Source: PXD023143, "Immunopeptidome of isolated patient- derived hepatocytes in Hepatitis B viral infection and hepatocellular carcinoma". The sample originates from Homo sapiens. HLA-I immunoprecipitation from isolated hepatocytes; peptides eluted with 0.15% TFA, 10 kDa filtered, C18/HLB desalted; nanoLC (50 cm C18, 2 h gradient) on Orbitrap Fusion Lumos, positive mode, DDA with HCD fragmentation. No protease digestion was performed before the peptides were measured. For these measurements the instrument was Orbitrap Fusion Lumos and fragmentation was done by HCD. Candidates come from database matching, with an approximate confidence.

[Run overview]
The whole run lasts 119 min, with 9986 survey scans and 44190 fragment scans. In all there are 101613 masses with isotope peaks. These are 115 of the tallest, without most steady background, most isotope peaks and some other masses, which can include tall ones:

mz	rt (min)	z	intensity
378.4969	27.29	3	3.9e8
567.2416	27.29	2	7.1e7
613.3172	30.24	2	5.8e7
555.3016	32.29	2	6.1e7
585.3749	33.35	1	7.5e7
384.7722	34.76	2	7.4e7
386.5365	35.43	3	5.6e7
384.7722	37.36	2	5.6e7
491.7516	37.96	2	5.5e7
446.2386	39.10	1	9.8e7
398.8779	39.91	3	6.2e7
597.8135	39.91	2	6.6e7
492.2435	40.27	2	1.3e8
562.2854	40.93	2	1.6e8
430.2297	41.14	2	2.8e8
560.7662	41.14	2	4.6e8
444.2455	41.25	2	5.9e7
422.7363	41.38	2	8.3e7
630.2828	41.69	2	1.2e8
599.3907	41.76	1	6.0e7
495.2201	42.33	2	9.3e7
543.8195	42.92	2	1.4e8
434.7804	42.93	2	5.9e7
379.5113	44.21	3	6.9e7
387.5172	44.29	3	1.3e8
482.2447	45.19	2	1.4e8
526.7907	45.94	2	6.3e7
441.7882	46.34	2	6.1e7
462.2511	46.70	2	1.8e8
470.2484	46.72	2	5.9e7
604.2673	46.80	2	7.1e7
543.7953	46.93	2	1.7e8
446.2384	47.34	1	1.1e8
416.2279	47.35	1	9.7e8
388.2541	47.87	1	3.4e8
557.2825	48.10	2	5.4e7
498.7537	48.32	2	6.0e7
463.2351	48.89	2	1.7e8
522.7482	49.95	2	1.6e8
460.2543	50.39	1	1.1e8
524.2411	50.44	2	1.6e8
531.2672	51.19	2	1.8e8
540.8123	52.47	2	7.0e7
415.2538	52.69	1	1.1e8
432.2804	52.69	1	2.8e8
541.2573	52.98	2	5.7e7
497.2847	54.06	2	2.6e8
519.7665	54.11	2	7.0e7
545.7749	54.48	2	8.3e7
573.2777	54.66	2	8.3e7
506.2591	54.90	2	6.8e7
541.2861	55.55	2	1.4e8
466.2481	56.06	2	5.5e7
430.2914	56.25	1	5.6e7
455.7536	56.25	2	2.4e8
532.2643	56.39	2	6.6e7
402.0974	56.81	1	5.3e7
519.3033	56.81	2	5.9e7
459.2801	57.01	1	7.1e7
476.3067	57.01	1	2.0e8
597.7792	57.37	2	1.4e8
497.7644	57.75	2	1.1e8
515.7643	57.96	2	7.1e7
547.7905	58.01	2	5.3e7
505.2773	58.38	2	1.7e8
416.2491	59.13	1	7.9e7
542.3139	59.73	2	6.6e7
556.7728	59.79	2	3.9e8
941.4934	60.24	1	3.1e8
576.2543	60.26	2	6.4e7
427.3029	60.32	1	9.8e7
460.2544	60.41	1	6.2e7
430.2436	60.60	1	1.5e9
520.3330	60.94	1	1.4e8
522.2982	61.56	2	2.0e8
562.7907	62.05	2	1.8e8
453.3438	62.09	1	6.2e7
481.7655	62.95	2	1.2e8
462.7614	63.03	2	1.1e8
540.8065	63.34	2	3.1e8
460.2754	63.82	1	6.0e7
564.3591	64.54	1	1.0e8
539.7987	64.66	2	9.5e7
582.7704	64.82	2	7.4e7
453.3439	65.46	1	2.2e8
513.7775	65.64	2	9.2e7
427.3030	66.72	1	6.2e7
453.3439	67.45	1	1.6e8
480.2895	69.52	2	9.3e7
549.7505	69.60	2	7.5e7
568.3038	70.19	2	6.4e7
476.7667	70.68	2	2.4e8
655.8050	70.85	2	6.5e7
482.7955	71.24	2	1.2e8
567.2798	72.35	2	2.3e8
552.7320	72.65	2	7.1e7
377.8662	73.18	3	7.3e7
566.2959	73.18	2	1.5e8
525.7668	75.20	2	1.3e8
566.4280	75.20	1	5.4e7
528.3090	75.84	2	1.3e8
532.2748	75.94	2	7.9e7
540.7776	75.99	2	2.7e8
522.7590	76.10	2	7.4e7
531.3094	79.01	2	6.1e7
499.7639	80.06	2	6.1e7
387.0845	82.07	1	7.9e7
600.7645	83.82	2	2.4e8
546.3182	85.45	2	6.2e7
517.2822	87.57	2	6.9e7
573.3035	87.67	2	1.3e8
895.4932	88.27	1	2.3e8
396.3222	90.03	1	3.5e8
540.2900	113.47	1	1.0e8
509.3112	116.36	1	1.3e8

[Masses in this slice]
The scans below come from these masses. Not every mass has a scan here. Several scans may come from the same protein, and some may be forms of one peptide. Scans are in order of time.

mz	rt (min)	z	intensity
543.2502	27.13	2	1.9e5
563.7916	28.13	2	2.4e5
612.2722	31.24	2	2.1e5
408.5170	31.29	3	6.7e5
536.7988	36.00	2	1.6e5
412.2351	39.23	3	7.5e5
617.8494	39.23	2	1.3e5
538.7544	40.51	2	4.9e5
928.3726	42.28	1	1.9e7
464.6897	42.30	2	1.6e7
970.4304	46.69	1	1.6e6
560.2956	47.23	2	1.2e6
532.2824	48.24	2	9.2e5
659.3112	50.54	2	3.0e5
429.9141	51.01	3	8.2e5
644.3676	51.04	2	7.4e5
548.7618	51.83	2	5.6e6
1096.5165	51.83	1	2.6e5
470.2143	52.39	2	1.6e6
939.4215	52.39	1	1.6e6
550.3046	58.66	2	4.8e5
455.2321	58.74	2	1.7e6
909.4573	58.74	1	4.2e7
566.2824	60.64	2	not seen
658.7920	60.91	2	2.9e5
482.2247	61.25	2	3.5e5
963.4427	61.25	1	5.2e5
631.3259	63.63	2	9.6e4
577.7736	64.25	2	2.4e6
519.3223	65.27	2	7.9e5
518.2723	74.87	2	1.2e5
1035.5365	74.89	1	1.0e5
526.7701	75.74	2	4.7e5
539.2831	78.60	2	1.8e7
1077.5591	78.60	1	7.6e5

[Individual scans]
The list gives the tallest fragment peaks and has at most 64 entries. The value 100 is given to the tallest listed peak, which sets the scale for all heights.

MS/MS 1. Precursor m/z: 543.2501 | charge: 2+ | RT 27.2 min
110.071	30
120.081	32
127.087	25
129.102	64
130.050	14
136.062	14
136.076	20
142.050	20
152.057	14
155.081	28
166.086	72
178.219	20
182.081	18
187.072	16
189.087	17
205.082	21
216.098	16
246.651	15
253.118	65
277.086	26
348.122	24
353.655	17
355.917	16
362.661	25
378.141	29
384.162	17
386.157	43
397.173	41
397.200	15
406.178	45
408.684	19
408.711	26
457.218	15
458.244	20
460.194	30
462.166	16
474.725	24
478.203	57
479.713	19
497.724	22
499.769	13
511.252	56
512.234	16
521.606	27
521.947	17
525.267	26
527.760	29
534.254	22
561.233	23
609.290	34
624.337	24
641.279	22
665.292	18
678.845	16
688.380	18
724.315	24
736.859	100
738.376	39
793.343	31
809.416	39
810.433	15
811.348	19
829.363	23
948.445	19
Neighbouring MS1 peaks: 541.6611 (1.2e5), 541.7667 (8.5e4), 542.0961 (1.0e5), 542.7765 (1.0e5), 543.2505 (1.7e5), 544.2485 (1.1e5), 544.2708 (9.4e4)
Match: M[Oxidation]EANVKSQY (0.99)
From: Cyclin-T1 (CCNT1, O60563)
What each peak is:
ion	m/z
y1	182.081
y3	397.173
y4	525.267
y5	624.337
y6	738.376
y7	809.416
b2	277.086
b3	348.122
b4	462.166
b5	561.233
p-CH4SO²⁺	511.252
imm Y	136.076

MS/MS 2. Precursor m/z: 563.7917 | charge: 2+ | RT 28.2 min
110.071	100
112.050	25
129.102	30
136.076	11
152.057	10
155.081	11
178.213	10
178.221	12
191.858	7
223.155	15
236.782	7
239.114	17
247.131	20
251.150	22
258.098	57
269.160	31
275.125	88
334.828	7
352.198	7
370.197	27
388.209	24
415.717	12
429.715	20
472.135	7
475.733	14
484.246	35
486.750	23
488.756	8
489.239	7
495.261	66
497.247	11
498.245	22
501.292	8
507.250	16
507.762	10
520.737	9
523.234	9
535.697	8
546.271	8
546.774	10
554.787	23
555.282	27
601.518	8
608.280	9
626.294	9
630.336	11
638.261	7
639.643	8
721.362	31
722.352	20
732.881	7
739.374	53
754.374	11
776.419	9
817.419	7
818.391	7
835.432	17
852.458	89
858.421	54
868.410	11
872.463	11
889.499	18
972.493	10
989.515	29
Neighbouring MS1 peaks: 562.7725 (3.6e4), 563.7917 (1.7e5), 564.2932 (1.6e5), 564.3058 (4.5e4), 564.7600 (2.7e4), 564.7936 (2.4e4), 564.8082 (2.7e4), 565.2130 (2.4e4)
Match: HHIIENNHI (0.99)
From: Protein mono-ADP-ribosyltransferase PARP9 (PARP9, Q8IXQ6)
What each peak is:
ion	m/z
y2	269.160
y4	497.247
y5	626.294
y6	739.374
y7	852.458
y8	989.515
y8²⁺	495.261
b2	275.125
b3	388.209
b4	501.292
b4²⁺	251.150
b5	630.336
b7	858.421
b7²⁺	429.715
b8²⁺	498.245
y5-H2O	608.280
y6-H2O	721.362
y6-NH3	722.352
y7-NH3	835.432
y8-NH3	972.493
y8-NH3²⁺	486.750
b8-H2O²⁺	489.239
a2	247.131
p-H2O²⁺	554.787
p-NH3²⁺	555.282
imm H	110.071

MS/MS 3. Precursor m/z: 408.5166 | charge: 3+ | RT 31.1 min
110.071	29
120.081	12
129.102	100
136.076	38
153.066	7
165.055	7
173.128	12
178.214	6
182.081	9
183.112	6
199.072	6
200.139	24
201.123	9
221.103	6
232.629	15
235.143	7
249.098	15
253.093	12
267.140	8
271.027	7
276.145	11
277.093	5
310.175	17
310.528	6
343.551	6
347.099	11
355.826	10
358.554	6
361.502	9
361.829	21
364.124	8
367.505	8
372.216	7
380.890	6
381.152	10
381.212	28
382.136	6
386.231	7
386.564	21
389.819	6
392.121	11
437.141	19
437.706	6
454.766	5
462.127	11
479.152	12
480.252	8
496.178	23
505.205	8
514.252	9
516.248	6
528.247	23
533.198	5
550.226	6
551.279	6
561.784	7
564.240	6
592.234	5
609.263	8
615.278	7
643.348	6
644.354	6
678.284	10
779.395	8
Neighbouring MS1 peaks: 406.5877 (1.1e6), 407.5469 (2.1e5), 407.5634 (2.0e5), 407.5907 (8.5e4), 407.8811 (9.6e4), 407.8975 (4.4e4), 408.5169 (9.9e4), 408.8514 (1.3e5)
Match: NEHDLSM[Oxidation]AKY (0.99)
From: DCC-interacting protein 13-beta (APPL2, Q8NEU8)
What each peak is:
ion	m/z
y1	182.081
y2	310.175
y3	381.212
y4	528.247
y5	615.278
b3	381.152
b4	496.178
b5	609.263
y5-CH4SO	551.279
y7-CH4SO	779.395
b3-NH3	364.124
b4-NH3	479.152
b5-NH3	592.234
b6-H2O	678.284
int. EHD	382.136
imm H	110.071
imm Y	136.076

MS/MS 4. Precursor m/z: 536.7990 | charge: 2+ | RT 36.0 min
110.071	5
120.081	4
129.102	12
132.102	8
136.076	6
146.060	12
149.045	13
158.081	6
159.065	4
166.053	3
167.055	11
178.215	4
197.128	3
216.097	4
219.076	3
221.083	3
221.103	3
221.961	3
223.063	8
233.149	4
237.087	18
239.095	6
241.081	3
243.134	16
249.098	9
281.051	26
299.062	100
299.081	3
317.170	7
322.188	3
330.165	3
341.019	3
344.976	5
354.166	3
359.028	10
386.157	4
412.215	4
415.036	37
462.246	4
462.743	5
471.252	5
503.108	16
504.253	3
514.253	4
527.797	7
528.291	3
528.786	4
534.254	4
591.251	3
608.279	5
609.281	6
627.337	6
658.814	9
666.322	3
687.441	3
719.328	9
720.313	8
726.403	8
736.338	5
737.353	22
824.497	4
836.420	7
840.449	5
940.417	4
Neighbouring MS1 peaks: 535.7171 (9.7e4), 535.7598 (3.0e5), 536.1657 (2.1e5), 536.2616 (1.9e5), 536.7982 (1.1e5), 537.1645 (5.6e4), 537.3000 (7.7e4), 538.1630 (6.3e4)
Match: [Gln->pyro-Glu]-QHHKLVNTI (0.99)
From: Gem-associated protein 5 (GEMIN5, Q8TEQ6)
What each peak is:
ion	m/z
y1	132.102
y2	233.149
y6	687.441
y7	824.497
b2	249.098
b3	386.157
b4	514.253
b5	627.337
b6	726.403
b7	840.449
b8²⁺	471.252
y3-NH3	330.165
b7-NH3²⁺	412.215
b8-H2O²⁺	462.246
b8-NH3²⁺	462.743
a2	221.103
p-H2O²⁺	527.797
p-NH3²⁺	528.291
imm H	110.071

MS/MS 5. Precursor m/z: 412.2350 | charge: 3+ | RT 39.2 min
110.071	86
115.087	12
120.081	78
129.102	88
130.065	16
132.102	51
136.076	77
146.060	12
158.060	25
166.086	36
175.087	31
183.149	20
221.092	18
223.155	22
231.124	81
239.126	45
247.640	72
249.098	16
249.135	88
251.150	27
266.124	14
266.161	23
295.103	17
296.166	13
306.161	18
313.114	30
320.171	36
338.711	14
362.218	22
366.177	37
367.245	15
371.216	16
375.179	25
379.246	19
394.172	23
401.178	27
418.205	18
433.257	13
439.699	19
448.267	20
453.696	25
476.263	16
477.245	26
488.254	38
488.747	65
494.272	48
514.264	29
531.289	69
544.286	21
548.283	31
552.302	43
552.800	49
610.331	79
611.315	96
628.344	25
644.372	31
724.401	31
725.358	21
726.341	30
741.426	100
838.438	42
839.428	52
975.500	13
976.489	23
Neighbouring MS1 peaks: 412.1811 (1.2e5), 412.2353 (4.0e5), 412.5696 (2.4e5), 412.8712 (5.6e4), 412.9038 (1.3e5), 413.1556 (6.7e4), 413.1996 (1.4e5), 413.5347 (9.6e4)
Match: KHLDPIRENL (0.99)
From: Receptor-interacting serine/threonine-protein kinase 1 (RIPK1, Q13546)
What each peak is:
ion	m/z
y1	132.102
y4	531.289
y5	644.372
y6	741.426
y6²⁺	371.216
b2	266.161
b3	379.246
b4	494.272
b4²⁺	247.640
b5²⁺	296.166
b9²⁺	552.302
y4-NH3	514.264
y6-NH3	724.401
y7-H2O	838.438
y7-NH3	839.428
b2-NH3	249.135
b3-NH3	362.218
b4-H2O	476.263
b4-NH3	477.245
b4-NH3²⁺	239.126
int. HLD	366.177
int. PIR	367.245
int. PIREN	610.331
imm H	110.071
b9²⁺+i	552.800

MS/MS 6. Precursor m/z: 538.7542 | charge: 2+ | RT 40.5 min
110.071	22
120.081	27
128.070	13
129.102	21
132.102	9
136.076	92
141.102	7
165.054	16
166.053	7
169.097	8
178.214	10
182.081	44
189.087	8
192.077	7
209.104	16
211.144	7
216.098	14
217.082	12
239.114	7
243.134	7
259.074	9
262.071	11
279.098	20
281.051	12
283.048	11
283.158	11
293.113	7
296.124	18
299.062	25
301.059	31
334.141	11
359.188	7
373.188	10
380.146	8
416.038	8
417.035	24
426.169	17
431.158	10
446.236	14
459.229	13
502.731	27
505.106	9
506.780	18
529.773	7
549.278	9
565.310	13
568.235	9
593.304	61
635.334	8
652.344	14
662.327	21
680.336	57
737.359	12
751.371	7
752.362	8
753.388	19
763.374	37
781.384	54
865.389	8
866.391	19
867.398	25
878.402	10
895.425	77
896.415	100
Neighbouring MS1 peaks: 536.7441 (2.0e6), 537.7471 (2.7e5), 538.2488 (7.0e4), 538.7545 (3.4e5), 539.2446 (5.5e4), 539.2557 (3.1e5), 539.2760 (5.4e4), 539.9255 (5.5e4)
Match: TRSTFSTNY (0.99)
From: Keratin, type I cytoskeletal 18 (KRT18, P05783) (or a close relative)
What each peak is:
ion	m/z
y1	182.081
y2	296.124
b4	446.236
b5	593.304
b6	680.336
b7	781.384
b8	895.425
y2-NH3	279.098
y3-NH3	380.146
b6-H2O	662.327
b7-H2O	763.374
b8-NH3	878.402
a5	565.310
a6	652.344
a7	753.388
int. ST	189.087
int. TN	216.098
imm F	120.081
imm Y	136.076

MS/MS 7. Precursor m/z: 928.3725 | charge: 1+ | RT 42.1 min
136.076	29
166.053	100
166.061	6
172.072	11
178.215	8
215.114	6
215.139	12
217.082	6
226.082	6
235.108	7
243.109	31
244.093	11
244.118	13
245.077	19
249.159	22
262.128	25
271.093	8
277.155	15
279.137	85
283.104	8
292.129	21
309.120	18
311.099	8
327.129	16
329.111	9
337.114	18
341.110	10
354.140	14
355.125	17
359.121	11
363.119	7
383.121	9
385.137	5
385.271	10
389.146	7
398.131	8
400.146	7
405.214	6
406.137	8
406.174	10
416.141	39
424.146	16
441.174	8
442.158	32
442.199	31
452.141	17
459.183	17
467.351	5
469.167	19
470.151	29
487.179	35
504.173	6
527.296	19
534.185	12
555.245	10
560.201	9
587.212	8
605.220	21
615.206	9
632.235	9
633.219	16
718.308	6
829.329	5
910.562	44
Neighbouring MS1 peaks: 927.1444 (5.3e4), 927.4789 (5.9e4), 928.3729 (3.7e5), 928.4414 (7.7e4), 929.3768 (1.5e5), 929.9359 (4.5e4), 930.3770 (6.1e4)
Match: DENGAYLM[Oxidation] (0.99)
From: Serine hydroxymethyltransferase, cytosolic (SHMT1, P34896)
What each peak is:
ion	m/z
y1	166.053
y2	279.137
y3	442.199
b2	245.077
b3	359.121
b4	416.141
b5	487.179
y2-CH4SO	215.139
b4-H2O	398.131
b5-H2O	469.167
b5-NH3	470.151
b6-H2O	632.235
b6-NH3	633.219
a2	217.082
a5	459.183
int. NG	172.072
int. EN-H2O	226.082
int. AY	235.108
int. NGA	243.109
int. EN	244.093
int. YL-CO	249.159
int. YL	277.155
int. GAY	292.129
int. GAYL	405.214
int. NGAY	406.174
imm Y	136.076

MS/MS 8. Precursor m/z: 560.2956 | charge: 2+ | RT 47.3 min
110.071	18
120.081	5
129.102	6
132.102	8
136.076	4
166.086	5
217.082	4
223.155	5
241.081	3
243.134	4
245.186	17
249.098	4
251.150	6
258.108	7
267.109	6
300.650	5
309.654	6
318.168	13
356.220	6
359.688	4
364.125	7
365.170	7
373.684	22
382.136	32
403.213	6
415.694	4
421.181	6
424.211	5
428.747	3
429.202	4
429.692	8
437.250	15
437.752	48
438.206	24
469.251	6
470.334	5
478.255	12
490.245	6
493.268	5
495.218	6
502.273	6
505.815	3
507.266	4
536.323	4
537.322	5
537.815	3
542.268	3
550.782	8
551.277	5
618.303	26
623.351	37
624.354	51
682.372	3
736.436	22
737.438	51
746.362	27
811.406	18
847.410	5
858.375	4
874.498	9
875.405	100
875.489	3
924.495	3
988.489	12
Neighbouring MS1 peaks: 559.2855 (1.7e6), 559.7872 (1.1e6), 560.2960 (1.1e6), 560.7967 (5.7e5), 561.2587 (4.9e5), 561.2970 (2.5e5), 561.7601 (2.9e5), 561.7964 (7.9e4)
Match: M[Oxidation]RVSQQELL (0.99)
From: DCC-interacting protein 13-beta (APPL2, Q8NEU8)
What each peak is:
ion	m/z
y1	132.102
y2	245.186
b3	403.213
b4	490.245
b5	618.303
b5²⁺	309.654
b6	746.362
b6²⁺	373.684
b7	875.405
b7²⁺	438.206
b8	988.489
y3-H2O	356.220
b5-H2O²⁺	300.650
b6-NH3²⁺	365.170
b7-CH4SO	811.406
b7-NH3	858.375
b7-H2O²⁺	429.202
b7-NH3²⁺	429.692
b8-CH4SO	924.495
a7	847.410
Likely co-fragmented peptide: DEHLSVVRY, charge 2, m/z 559.29; its peaks: b3 382.136, y3 437.250, b4 495.218, y4 536.323, y5 623.351, y6 736.436

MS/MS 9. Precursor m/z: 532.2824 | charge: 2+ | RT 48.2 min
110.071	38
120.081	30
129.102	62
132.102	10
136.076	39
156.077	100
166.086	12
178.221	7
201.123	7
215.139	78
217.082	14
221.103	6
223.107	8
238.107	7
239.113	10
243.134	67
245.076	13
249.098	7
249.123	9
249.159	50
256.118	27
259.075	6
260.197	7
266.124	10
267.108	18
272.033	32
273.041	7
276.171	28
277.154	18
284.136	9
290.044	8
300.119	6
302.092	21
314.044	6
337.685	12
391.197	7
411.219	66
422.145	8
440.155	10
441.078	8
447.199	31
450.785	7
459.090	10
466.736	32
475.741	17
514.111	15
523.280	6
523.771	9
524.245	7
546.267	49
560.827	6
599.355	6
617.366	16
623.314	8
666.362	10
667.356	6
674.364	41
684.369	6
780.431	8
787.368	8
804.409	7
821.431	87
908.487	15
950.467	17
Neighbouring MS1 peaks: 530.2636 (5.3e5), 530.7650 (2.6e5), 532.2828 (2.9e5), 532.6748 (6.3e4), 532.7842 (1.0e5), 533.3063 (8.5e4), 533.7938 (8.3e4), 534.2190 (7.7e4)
Match: LEFKVYQH (0.99)
From: Serine hydroxymethyltransferase, cytosolic (SHMT1, P34896)
What each peak is:
ion	m/z
y1	156.077
y2	284.136
y3	447.199
y4	546.267
y5	674.364
y5²⁺	337.685
y6	821.431
y6²⁺	411.219
y7	950.467
y7²⁺	475.741
b2	243.134
b5	617.366
b6	780.431
b7	908.487
y2-H2O	266.124
y2-NH3	267.108
y6-NH3	804.409
y7-H2O²⁺	466.736
b5-H2O	599.355
a2	215.139
p-H2O²⁺	523.280
p-NH3²⁺	523.771
int. FK	276.171
int. VYQ	391.197
imm H	110.071
imm F	120.081
imm Y	136.076

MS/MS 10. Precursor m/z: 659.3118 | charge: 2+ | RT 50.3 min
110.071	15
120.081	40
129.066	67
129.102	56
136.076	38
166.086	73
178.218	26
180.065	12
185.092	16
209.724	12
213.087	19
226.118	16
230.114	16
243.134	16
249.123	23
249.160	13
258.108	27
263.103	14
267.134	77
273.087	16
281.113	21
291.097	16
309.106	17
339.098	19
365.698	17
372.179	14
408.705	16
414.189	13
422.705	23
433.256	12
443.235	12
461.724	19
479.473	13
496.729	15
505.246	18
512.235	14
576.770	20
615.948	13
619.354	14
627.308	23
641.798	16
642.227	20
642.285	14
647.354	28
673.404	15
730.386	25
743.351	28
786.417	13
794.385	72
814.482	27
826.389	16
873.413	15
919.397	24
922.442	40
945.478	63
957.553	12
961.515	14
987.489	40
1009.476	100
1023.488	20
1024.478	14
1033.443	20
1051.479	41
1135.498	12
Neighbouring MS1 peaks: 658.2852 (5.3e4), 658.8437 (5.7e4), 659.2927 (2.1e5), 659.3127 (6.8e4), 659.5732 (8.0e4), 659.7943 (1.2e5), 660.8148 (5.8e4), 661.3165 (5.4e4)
Match: LYRDVM[Oxidation]QETF (0.99)
From: Zinc finger protein 791 (ZNF791, Q3KP31) (or a close relative)
What each peak is:
ion	m/z
y1	166.086
y2	267.134
b3	433.256
b5	647.354
b6	794.385
b7	922.442
b7²⁺	461.724
b8	1051.479
b9²⁺	576.770
y2-H2O	249.123
y8-H2O²⁺	512.235
b6-CH4SO	730.386
b8-CH4SO	987.489
b9-NH3	1135.498
a2	249.160
a5	619.354
a8	1023.488
p-CH4SO²⁺	627.308
imm F	120.081
imm Y	136.076

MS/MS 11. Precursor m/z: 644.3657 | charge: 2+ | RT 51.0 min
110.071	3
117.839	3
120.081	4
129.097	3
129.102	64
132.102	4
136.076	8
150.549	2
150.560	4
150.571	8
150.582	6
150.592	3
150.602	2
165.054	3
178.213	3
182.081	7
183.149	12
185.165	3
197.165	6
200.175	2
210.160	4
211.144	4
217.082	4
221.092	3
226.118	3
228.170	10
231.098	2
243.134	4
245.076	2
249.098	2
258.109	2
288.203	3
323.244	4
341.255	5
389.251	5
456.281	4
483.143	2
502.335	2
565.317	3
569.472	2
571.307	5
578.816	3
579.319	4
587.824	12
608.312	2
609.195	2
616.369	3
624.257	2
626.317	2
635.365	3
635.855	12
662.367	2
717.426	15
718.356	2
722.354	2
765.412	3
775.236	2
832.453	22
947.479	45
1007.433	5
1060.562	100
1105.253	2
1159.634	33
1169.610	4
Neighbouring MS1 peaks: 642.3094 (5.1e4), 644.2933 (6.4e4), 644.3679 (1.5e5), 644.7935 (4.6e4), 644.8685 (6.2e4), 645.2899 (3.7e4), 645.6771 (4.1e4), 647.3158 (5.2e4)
Match: KVIDDTNITRL (0.99)
From: Keratin, type I cytoskeletal 18 (KRT18, P05783) (or a close relative)
What each peak is:
ion	m/z
y1	132.102
y2	288.203
y3	389.251
y4	502.335
y6	717.426
y7	832.453
y8	947.479
y9	1060.562
y10	1159.634
b2	228.170
b3	341.255
b4	456.281
b5	571.307
b10²⁺	578.816
b2-H2O	210.160
b2-NH3	211.144
b3-H2O	323.244
a2	200.175
p-H2O²⁺	635.365
p-NH3²⁺	635.855
int. DT	217.082
b10²⁺+i	579.319

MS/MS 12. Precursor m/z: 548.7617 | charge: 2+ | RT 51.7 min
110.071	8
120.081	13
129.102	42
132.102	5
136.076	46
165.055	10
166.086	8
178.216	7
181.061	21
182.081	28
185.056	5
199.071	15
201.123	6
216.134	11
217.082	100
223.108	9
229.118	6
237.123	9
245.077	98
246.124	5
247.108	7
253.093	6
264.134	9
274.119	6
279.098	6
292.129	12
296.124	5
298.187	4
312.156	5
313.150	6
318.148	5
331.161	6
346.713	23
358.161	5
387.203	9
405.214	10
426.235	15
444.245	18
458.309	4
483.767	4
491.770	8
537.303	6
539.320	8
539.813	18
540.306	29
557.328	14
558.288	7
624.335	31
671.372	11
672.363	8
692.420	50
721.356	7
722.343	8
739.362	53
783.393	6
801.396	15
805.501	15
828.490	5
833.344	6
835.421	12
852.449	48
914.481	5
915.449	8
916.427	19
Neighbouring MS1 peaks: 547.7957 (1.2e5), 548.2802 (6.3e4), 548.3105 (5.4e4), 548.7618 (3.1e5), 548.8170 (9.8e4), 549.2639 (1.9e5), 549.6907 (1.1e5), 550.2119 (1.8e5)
Match: DELDSKLNY (0.99)
From: Rho GDP-dissociation inhibitor 2 (ARHGDIB, P52566)
What each peak is:
ion	m/z
y1	182.081
y2	296.124
y4	537.303
y5	624.335
y6	739.362
y7	852.449
b2	245.077
b3	358.161
b7	801.396
b8	915.449
y2-NH3	279.098
y6-H2O	721.356
y7-NH3	835.421
b7-H2O	783.393
a2	217.082
int. LD-CO	201.123
int. SK	216.134
int. LD	229.118
int. DSK-H2O	313.150
int. DSK	331.161
int. LDSK	444.245
imm Y	136.076

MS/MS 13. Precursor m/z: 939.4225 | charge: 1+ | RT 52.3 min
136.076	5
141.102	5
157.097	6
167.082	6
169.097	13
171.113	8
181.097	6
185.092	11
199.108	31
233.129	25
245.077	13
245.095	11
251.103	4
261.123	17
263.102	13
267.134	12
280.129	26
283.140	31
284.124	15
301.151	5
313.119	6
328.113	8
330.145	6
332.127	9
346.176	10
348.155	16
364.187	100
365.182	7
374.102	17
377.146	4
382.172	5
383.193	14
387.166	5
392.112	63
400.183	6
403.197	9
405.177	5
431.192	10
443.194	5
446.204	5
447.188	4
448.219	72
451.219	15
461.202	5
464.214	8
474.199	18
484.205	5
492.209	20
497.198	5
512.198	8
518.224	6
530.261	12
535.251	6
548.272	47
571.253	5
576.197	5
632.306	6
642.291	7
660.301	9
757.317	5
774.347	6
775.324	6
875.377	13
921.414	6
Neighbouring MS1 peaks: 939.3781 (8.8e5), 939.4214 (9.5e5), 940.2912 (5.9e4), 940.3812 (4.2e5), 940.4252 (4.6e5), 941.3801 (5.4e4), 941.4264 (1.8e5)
Match: PYSGSPANF (0.99)
From: Serine hydroxymethyltransferase, cytosolic (SHMT1, P34896)
What each peak is:
ion	m/z
y2	280.129
y4	448.219
y5	535.251
b2	261.123
b3	348.155
b4	405.177
b5	492.209
b7	660.301
b8	774.347
y4-NH3	431.192
y5-NH3	518.224
b4-H2O	387.166
b5-H2O	474.199
b6-H2O	571.253
b7-H2O	642.291
b8-NH3	757.317
a2	233.129
a5	464.214
a7	632.306
p-H2O	921.414
int. PAN	283.140
imm Y	136.076
Likely co-fragmented peptide: DEM[Oxidation]PSPTF, charge 1, m/z 939.38; its peaks: b2 245.077, y2 267.134, y3 364.187, b3 392.112, y4 451.219, y5 548.272, b5 576.197

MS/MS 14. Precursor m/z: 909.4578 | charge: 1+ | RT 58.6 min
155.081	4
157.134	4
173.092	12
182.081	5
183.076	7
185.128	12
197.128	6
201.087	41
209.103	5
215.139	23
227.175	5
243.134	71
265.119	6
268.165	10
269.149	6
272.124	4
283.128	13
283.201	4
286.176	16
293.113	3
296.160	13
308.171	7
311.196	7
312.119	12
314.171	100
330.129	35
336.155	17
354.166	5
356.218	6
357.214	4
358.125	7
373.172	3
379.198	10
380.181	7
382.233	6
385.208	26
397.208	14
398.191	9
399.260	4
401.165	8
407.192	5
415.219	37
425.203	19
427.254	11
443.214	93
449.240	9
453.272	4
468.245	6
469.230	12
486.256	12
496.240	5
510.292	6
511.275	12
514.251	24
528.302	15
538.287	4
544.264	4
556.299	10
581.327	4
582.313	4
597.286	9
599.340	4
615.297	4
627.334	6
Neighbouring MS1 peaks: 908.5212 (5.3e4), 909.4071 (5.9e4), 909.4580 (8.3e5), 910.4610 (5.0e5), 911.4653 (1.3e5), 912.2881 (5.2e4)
Match: LEAEIATY (0.99)
From: Keratin, type I cytoskeletal 18 (KRT18, P05783) (or a close relative)
What each peak is:
ion	m/z
y1	182.081
y2	283.128
y3	354.166
b2	243.134
b3	314.171
b4	443.214
b5	556.299
b6	627.334
y2-H2O	265.119
y3-H2O	336.155
y4-H2O	449.240
b4-H2O	425.203
b5-H2O	538.287
a2	215.139
a3	286.176
a4	415.219
a5	528.302
a6	599.340
int. AT-H2O	155.081
int. IA-CO	157.134
int. AT	173.092
int. EA-H2O	183.076
int. IA	185.128
int. EA	201.087
int. EAE-H2O	312.119
int. EAE	330.129
int. AEIA	385.208

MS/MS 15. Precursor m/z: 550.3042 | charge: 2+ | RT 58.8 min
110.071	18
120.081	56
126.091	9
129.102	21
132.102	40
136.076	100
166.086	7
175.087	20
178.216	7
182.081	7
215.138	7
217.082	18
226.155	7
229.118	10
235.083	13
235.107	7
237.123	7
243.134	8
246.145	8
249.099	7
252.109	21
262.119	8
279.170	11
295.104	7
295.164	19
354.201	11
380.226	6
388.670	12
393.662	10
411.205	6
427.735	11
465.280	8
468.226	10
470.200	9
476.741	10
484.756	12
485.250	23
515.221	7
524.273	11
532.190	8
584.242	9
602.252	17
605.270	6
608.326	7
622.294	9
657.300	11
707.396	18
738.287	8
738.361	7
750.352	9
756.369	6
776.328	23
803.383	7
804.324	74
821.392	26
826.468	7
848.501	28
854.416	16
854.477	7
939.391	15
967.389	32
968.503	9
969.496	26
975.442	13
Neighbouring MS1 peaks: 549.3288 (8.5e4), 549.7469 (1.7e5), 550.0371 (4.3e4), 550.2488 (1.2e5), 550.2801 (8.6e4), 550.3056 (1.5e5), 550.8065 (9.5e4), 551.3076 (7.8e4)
Match: NHSRIVFNL (0.99)
From: Gem-associated protein 5 (GEMIN5, Q8TEQ6)
What each peak is:
ion	m/z
y1	132.102
y2	246.145
y7	848.501
b2	252.109
b5	608.326
b6	707.396
b6²⁺	354.201
b7²⁺	427.735
b8	968.503
b8²⁺	484.756
y2-NH3	229.118
b2-NH3	235.083
imm H	110.071
imm F	120.081

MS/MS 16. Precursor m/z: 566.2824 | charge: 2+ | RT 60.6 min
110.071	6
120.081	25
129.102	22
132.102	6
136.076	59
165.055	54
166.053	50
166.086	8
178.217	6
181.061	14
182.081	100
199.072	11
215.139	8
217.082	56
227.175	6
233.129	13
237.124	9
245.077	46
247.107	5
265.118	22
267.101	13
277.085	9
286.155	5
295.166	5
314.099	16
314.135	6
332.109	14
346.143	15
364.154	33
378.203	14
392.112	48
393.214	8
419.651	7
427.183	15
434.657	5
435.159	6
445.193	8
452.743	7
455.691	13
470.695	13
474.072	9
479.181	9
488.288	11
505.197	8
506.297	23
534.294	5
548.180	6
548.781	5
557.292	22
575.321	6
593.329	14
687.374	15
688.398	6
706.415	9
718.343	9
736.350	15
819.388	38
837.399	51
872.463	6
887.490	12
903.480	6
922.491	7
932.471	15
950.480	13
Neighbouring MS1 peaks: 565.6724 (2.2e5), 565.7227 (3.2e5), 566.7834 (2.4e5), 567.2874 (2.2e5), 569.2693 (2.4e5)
Match: DESIKYTIY (0.99)
From: Receptor-interacting serine/threonine-protein kinase 1 (RIPK1, Q13546)
What each peak is:
ion	m/z
y1	182.081
y2	295.166
y5	687.374
y7	887.490
b2	245.077
b3	332.109
b4	445.193
b6	736.350
b7	837.399
b8	950.480
y3-H2O	378.203
b3-H2O	314.099
b4-H2O	427.183
b6-H2O	718.343
b7-H2O	819.388
b8-H2O	932.471
a2	217.082
a8	922.491
int. TI	215.139
int. YT-CO	237.124
int. YT-H2O	247.107
int. YT	265.118
int. KYT	393.214
int. IKYT	506.297
imm Y	136.076

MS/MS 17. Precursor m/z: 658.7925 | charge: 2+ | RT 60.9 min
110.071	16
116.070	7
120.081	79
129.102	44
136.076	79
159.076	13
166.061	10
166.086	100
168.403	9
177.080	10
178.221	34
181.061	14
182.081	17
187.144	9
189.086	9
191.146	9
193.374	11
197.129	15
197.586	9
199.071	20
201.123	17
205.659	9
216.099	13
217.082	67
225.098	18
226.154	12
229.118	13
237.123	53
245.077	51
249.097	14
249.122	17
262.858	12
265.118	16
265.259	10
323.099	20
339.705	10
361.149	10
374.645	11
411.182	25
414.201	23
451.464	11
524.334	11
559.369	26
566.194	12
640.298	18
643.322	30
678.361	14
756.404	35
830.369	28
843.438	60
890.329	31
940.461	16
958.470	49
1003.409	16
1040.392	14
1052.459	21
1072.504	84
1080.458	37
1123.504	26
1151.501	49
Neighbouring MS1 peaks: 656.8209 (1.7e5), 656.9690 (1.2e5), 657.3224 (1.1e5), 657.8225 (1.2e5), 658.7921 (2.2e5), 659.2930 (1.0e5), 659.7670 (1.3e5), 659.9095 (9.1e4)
Match: DENDSLRYSAF (0.99)
From: Protein maestro (MRO, Q9BYG7)
What each peak is:
ion	m/z
y1	166.086
y2	237.123
y5	643.322
y6	756.404
y7	843.438
y8	958.470
y9	1072.504
b2	245.077
b7	830.369
b9	1080.458
b10	1151.501
y8-H2O	940.461
a2	217.082
a9	1052.459
a10	1123.504
int. SA	159.076
int. SL	201.123
imm F	120.081
imm Y	136.076

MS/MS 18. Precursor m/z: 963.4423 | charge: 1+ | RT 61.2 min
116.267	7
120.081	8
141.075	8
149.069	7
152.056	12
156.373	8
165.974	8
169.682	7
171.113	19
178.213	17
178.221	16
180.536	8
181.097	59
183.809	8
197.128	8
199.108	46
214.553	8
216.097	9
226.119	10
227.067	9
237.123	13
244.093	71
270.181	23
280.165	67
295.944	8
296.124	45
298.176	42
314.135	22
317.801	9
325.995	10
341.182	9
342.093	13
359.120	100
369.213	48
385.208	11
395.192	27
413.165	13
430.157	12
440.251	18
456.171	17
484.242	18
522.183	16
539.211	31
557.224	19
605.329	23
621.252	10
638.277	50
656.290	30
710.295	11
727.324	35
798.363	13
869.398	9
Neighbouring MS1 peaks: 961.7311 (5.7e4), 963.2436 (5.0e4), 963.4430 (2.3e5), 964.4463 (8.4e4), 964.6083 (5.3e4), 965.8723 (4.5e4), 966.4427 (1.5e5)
Match: NEDPTVAAF (0.99)
From: Protein mono-ADP-ribosyltransferase PARP9 (PARP9, Q8IXQ6)
What each peak is:
ion	m/z
y2	237.123
y6	605.329
b2	244.093
b3	359.120
b4	456.171
b5	557.224
b6	656.290
b7	727.324
b8	798.363
b5-H2O	539.211
b6-H2O	638.277
b7-NH3	710.295
a2	216.097
int. PTV-H2O	280.165
int. DPT-H2O	296.124
int. PTV	298.176
int. DPT	314.135
int. PTVA	369.213
int. PTVAA	440.251
imm F	120.081

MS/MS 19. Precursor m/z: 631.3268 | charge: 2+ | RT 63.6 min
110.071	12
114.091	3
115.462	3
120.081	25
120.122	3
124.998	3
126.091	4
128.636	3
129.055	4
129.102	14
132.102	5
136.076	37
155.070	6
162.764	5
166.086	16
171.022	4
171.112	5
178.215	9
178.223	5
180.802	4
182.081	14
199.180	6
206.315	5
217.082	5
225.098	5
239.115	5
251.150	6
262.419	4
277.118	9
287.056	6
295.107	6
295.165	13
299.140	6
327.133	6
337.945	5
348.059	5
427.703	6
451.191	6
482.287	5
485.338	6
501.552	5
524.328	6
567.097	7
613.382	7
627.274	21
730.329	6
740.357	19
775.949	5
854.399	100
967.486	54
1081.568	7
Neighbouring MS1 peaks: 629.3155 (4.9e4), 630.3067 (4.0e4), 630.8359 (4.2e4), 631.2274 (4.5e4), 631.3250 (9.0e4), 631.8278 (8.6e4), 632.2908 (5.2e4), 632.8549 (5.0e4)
Match: IHSSSDINILY (0.99)
From: Zinc finger protein 862 (ZNF862, O60290)
What each peak is:
ion	m/z
y1	182.081
y2	295.165
b2	251.150
b6	627.274
b7	740.357
b8	854.399
b8²⁺	427.703
b9	967.486
int. HS	225.098
imm H	110.071
imm Y	136.076

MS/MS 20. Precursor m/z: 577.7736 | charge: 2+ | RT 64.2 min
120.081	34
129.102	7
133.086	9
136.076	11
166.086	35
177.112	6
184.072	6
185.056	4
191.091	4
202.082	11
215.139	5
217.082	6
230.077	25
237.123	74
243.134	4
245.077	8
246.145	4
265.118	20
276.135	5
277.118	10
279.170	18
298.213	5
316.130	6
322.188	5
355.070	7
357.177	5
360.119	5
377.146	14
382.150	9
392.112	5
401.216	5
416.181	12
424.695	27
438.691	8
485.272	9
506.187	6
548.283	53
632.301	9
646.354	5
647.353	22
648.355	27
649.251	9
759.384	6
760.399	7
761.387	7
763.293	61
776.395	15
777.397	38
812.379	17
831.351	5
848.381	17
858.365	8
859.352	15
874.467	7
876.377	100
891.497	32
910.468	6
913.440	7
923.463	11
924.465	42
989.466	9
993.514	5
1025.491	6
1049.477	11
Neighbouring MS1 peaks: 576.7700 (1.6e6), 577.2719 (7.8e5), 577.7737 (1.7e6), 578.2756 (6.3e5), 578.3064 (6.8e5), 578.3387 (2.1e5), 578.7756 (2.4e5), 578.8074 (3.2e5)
Match: DEM[Oxidation]KENIIF (0.99)
From: Protein mono-ADP-ribosyltransferase PARP9 (PARP9, Q8IXQ6)
What each peak is:
ion	m/z
y1	166.086
y2	279.170
y7	910.468
b2	245.077
b3	392.112
b5	649.251
b6	763.293
b6²⁺	382.150
b7	876.377
b7²⁺	438.691
b8	989.466
b7-CH4SO	812.379
b7-H2O	858.365
b7-NH3	859.352
a2	217.082
a7	848.381
int. ENI	357.177
int. KENI	485.272
imm F	120.081

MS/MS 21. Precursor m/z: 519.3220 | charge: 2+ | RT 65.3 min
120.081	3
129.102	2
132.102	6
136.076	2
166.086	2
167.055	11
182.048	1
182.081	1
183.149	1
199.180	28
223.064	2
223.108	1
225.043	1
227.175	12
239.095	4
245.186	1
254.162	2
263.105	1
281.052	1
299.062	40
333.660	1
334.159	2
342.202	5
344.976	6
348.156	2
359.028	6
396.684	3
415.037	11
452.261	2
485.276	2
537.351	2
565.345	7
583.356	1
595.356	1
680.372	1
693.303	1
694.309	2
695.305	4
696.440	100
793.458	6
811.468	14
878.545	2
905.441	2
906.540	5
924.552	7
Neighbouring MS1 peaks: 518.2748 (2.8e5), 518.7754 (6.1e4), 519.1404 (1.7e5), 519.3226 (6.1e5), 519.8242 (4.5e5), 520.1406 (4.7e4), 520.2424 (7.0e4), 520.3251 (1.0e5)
Match: ILDPRPTII (0.99)
From: Gephyrin (GPHN, Q9NQX3)
What each peak is:
ion	m/z
y1	132.102
y2	245.186
y6	696.440
y7	811.468
y8	924.552
b2	227.175
b3	342.202
b5	595.356
b7	793.458
b8	906.540
a2	199.180
a8	878.545
int. PR	254.162
int. PRPT	452.261
int. PRPTI	565.345

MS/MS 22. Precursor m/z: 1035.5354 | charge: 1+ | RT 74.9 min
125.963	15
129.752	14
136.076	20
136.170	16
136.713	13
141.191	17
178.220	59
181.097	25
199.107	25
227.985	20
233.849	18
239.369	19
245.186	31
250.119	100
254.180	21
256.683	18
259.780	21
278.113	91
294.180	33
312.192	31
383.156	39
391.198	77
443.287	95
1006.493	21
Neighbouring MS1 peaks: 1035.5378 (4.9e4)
Match: NYISDPTIL (0.99)
From: Translocating chain-associated membrane protein 1 (TRAM1, Q15629)
What each peak is:
ion	m/z
y2	245.186
y4	443.287
b2	278.113
b3	391.198
a2	250.119
int. PT-H2O	181.097
int. PT	199.107
int. PTI-H2O	294.180
int. PTI	312.192
imm Y	136.076

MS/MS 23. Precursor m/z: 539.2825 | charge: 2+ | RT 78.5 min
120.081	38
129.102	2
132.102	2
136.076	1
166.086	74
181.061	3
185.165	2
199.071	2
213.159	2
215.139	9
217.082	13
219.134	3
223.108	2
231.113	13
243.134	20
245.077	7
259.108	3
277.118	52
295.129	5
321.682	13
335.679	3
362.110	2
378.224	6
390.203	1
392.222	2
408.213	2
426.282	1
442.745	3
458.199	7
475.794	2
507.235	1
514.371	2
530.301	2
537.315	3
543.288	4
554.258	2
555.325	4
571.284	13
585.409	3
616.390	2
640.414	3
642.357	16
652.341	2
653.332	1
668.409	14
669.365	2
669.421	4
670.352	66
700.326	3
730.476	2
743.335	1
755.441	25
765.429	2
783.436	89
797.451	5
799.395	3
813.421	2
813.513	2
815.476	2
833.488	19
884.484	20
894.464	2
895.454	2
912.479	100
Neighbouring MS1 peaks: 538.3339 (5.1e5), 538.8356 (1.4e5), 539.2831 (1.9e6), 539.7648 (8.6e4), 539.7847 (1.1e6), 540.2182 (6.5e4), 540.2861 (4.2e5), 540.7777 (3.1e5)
Match: DEGRLVLEF (0.90)
What each peak is:
ion	m/z
y1	166.086
y2	295.129
y3	408.213
y7	833.488
b2	245.077
b4	458.199
b5	571.284
b6	670.352
b6²⁺	335.679
b7	783.436
b7²⁺	392.222
b8	912.479
y2-H2O	277.118
y3-H2O	390.203
y7-H2O	815.476
b5-NH3	554.258
b6-H2O	652.341
b6-NH3	653.332
b7-H2O	765.429
b8-H2O	894.464
b8-NH3	895.454
a2	217.082
a5	543.288
a6	642.357
a7	755.441
a8	884.484
int. LV-CO	185.165
int. LV	213.159
int. LE-CO	215.139
int. LE	243.134
int. GRLV	426.282
imm F	120.081

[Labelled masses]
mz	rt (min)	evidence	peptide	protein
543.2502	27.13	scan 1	M[Oxidation]EANVKSQY	CCNT1
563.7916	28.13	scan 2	HHIIENNHI	PARP9
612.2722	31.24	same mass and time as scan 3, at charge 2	NEHDLSM[Oxidation]AKY	APPL2
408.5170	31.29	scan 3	NEHDLSM[Oxidation]AKY	APPL2
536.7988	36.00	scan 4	[Gln->pyro-Glu]-QHHKLVNTI	GEMIN5
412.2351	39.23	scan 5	KHLDPIRENL	RIPK1
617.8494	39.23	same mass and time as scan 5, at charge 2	KHLDPIRENL	RIPK1
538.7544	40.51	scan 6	TRSTFSTNY	KRT18 (or a close relative)
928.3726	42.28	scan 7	DENGAYLM[Oxidation]	SHMT1
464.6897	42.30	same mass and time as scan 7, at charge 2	DENGAYLM[Oxidation]	SHMT1
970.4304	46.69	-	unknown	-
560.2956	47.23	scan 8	M[Oxidation]RVSQQELL	APPL2
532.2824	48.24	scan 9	LEFKVYQH	SHMT1
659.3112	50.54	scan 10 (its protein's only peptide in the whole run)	LYRDVM[Oxidation]QETF	ZNF791 (or a close relative) (rests on one peptide)
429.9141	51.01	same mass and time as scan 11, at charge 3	KVIDDTNITRL	KRT18 (or a close relative)
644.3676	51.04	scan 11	KVIDDTNITRL	KRT18 (or a close relative)
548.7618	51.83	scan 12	DELDSKLNY	ARHGDIB
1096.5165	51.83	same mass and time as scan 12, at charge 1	DELDSKLNY	ARHGDIB
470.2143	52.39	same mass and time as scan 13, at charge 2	PYSGSPANF	SHMT1
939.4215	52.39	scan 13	PYSGSPANF	SHMT1
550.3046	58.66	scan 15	NHSRIVFNL	GEMIN5
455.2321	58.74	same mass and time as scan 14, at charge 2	LEAEIATY	KRT18 (or a close relative)
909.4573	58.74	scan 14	LEAEIATY	KRT18 (or a close relative)
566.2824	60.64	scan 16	DESIKYTIY	RIPK1
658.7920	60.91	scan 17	DENDSLRYSAF	MRO
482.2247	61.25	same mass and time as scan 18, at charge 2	NEDPTVAAF	PARP9
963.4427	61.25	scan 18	NEDPTVAAF	PARP9
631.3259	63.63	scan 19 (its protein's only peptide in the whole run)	IHSSSDINILY	ZNF862 (rests on one peptide)
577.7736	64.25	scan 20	DEM[Oxidation]KENIIF	PARP9
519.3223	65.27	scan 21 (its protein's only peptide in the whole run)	ILDPRPTII	GPHN (rests on one peptide)
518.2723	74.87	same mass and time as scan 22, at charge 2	NYISDPTIL	TRAM1
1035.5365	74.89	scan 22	NYISDPTIL	TRAM1
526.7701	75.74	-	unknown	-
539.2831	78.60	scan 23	DEGRLVLEF	-
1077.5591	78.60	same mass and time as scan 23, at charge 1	DEGRLVLEF	-

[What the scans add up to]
- Scans 2, 18 and 20: 3 peptides of Protein mono-ADP-ribosyltransferase PARP9 (PARP9, Q8IXQ6). These scans cover residues 280-288, 543-551 and 635-643 of its 854 residues.
- Scans 3 and 8: 2 peptides of DCC-interacting protein 13-beta (APPL2, Q8NEU8). These scans cover residues 138-147 and 247-255 of its 664 residues.
- Scans 4 and 15: 2 peptides of Gem-associated protein 5 (GEMIN5, Q8TEQ6). These scans cover residues 332-340 and 576-584 of its 1508 residues.
- Scans 5 and 16: 2 peptides of Receptor-interacting serine/threonine-protein kinase 1 (RIPK1, Q13546). These scans cover residues 526-534 and 585-594 of its 671 residues.
- Scans 6, 11 and 14: 3 peptides of Keratin, type I cytoskeletal 18 (KRT18, P05783). These scans cover residues 5-13, 187-197 and 373-380 of its 430 residues.
- Scans 7, 9 and 13: 3 peptides of Serine hydroxymethyltransferase, cytosolic (SHMT1, P34896). These scans cover residues 117-125, 219-226 and 322-329 of its 483 residues.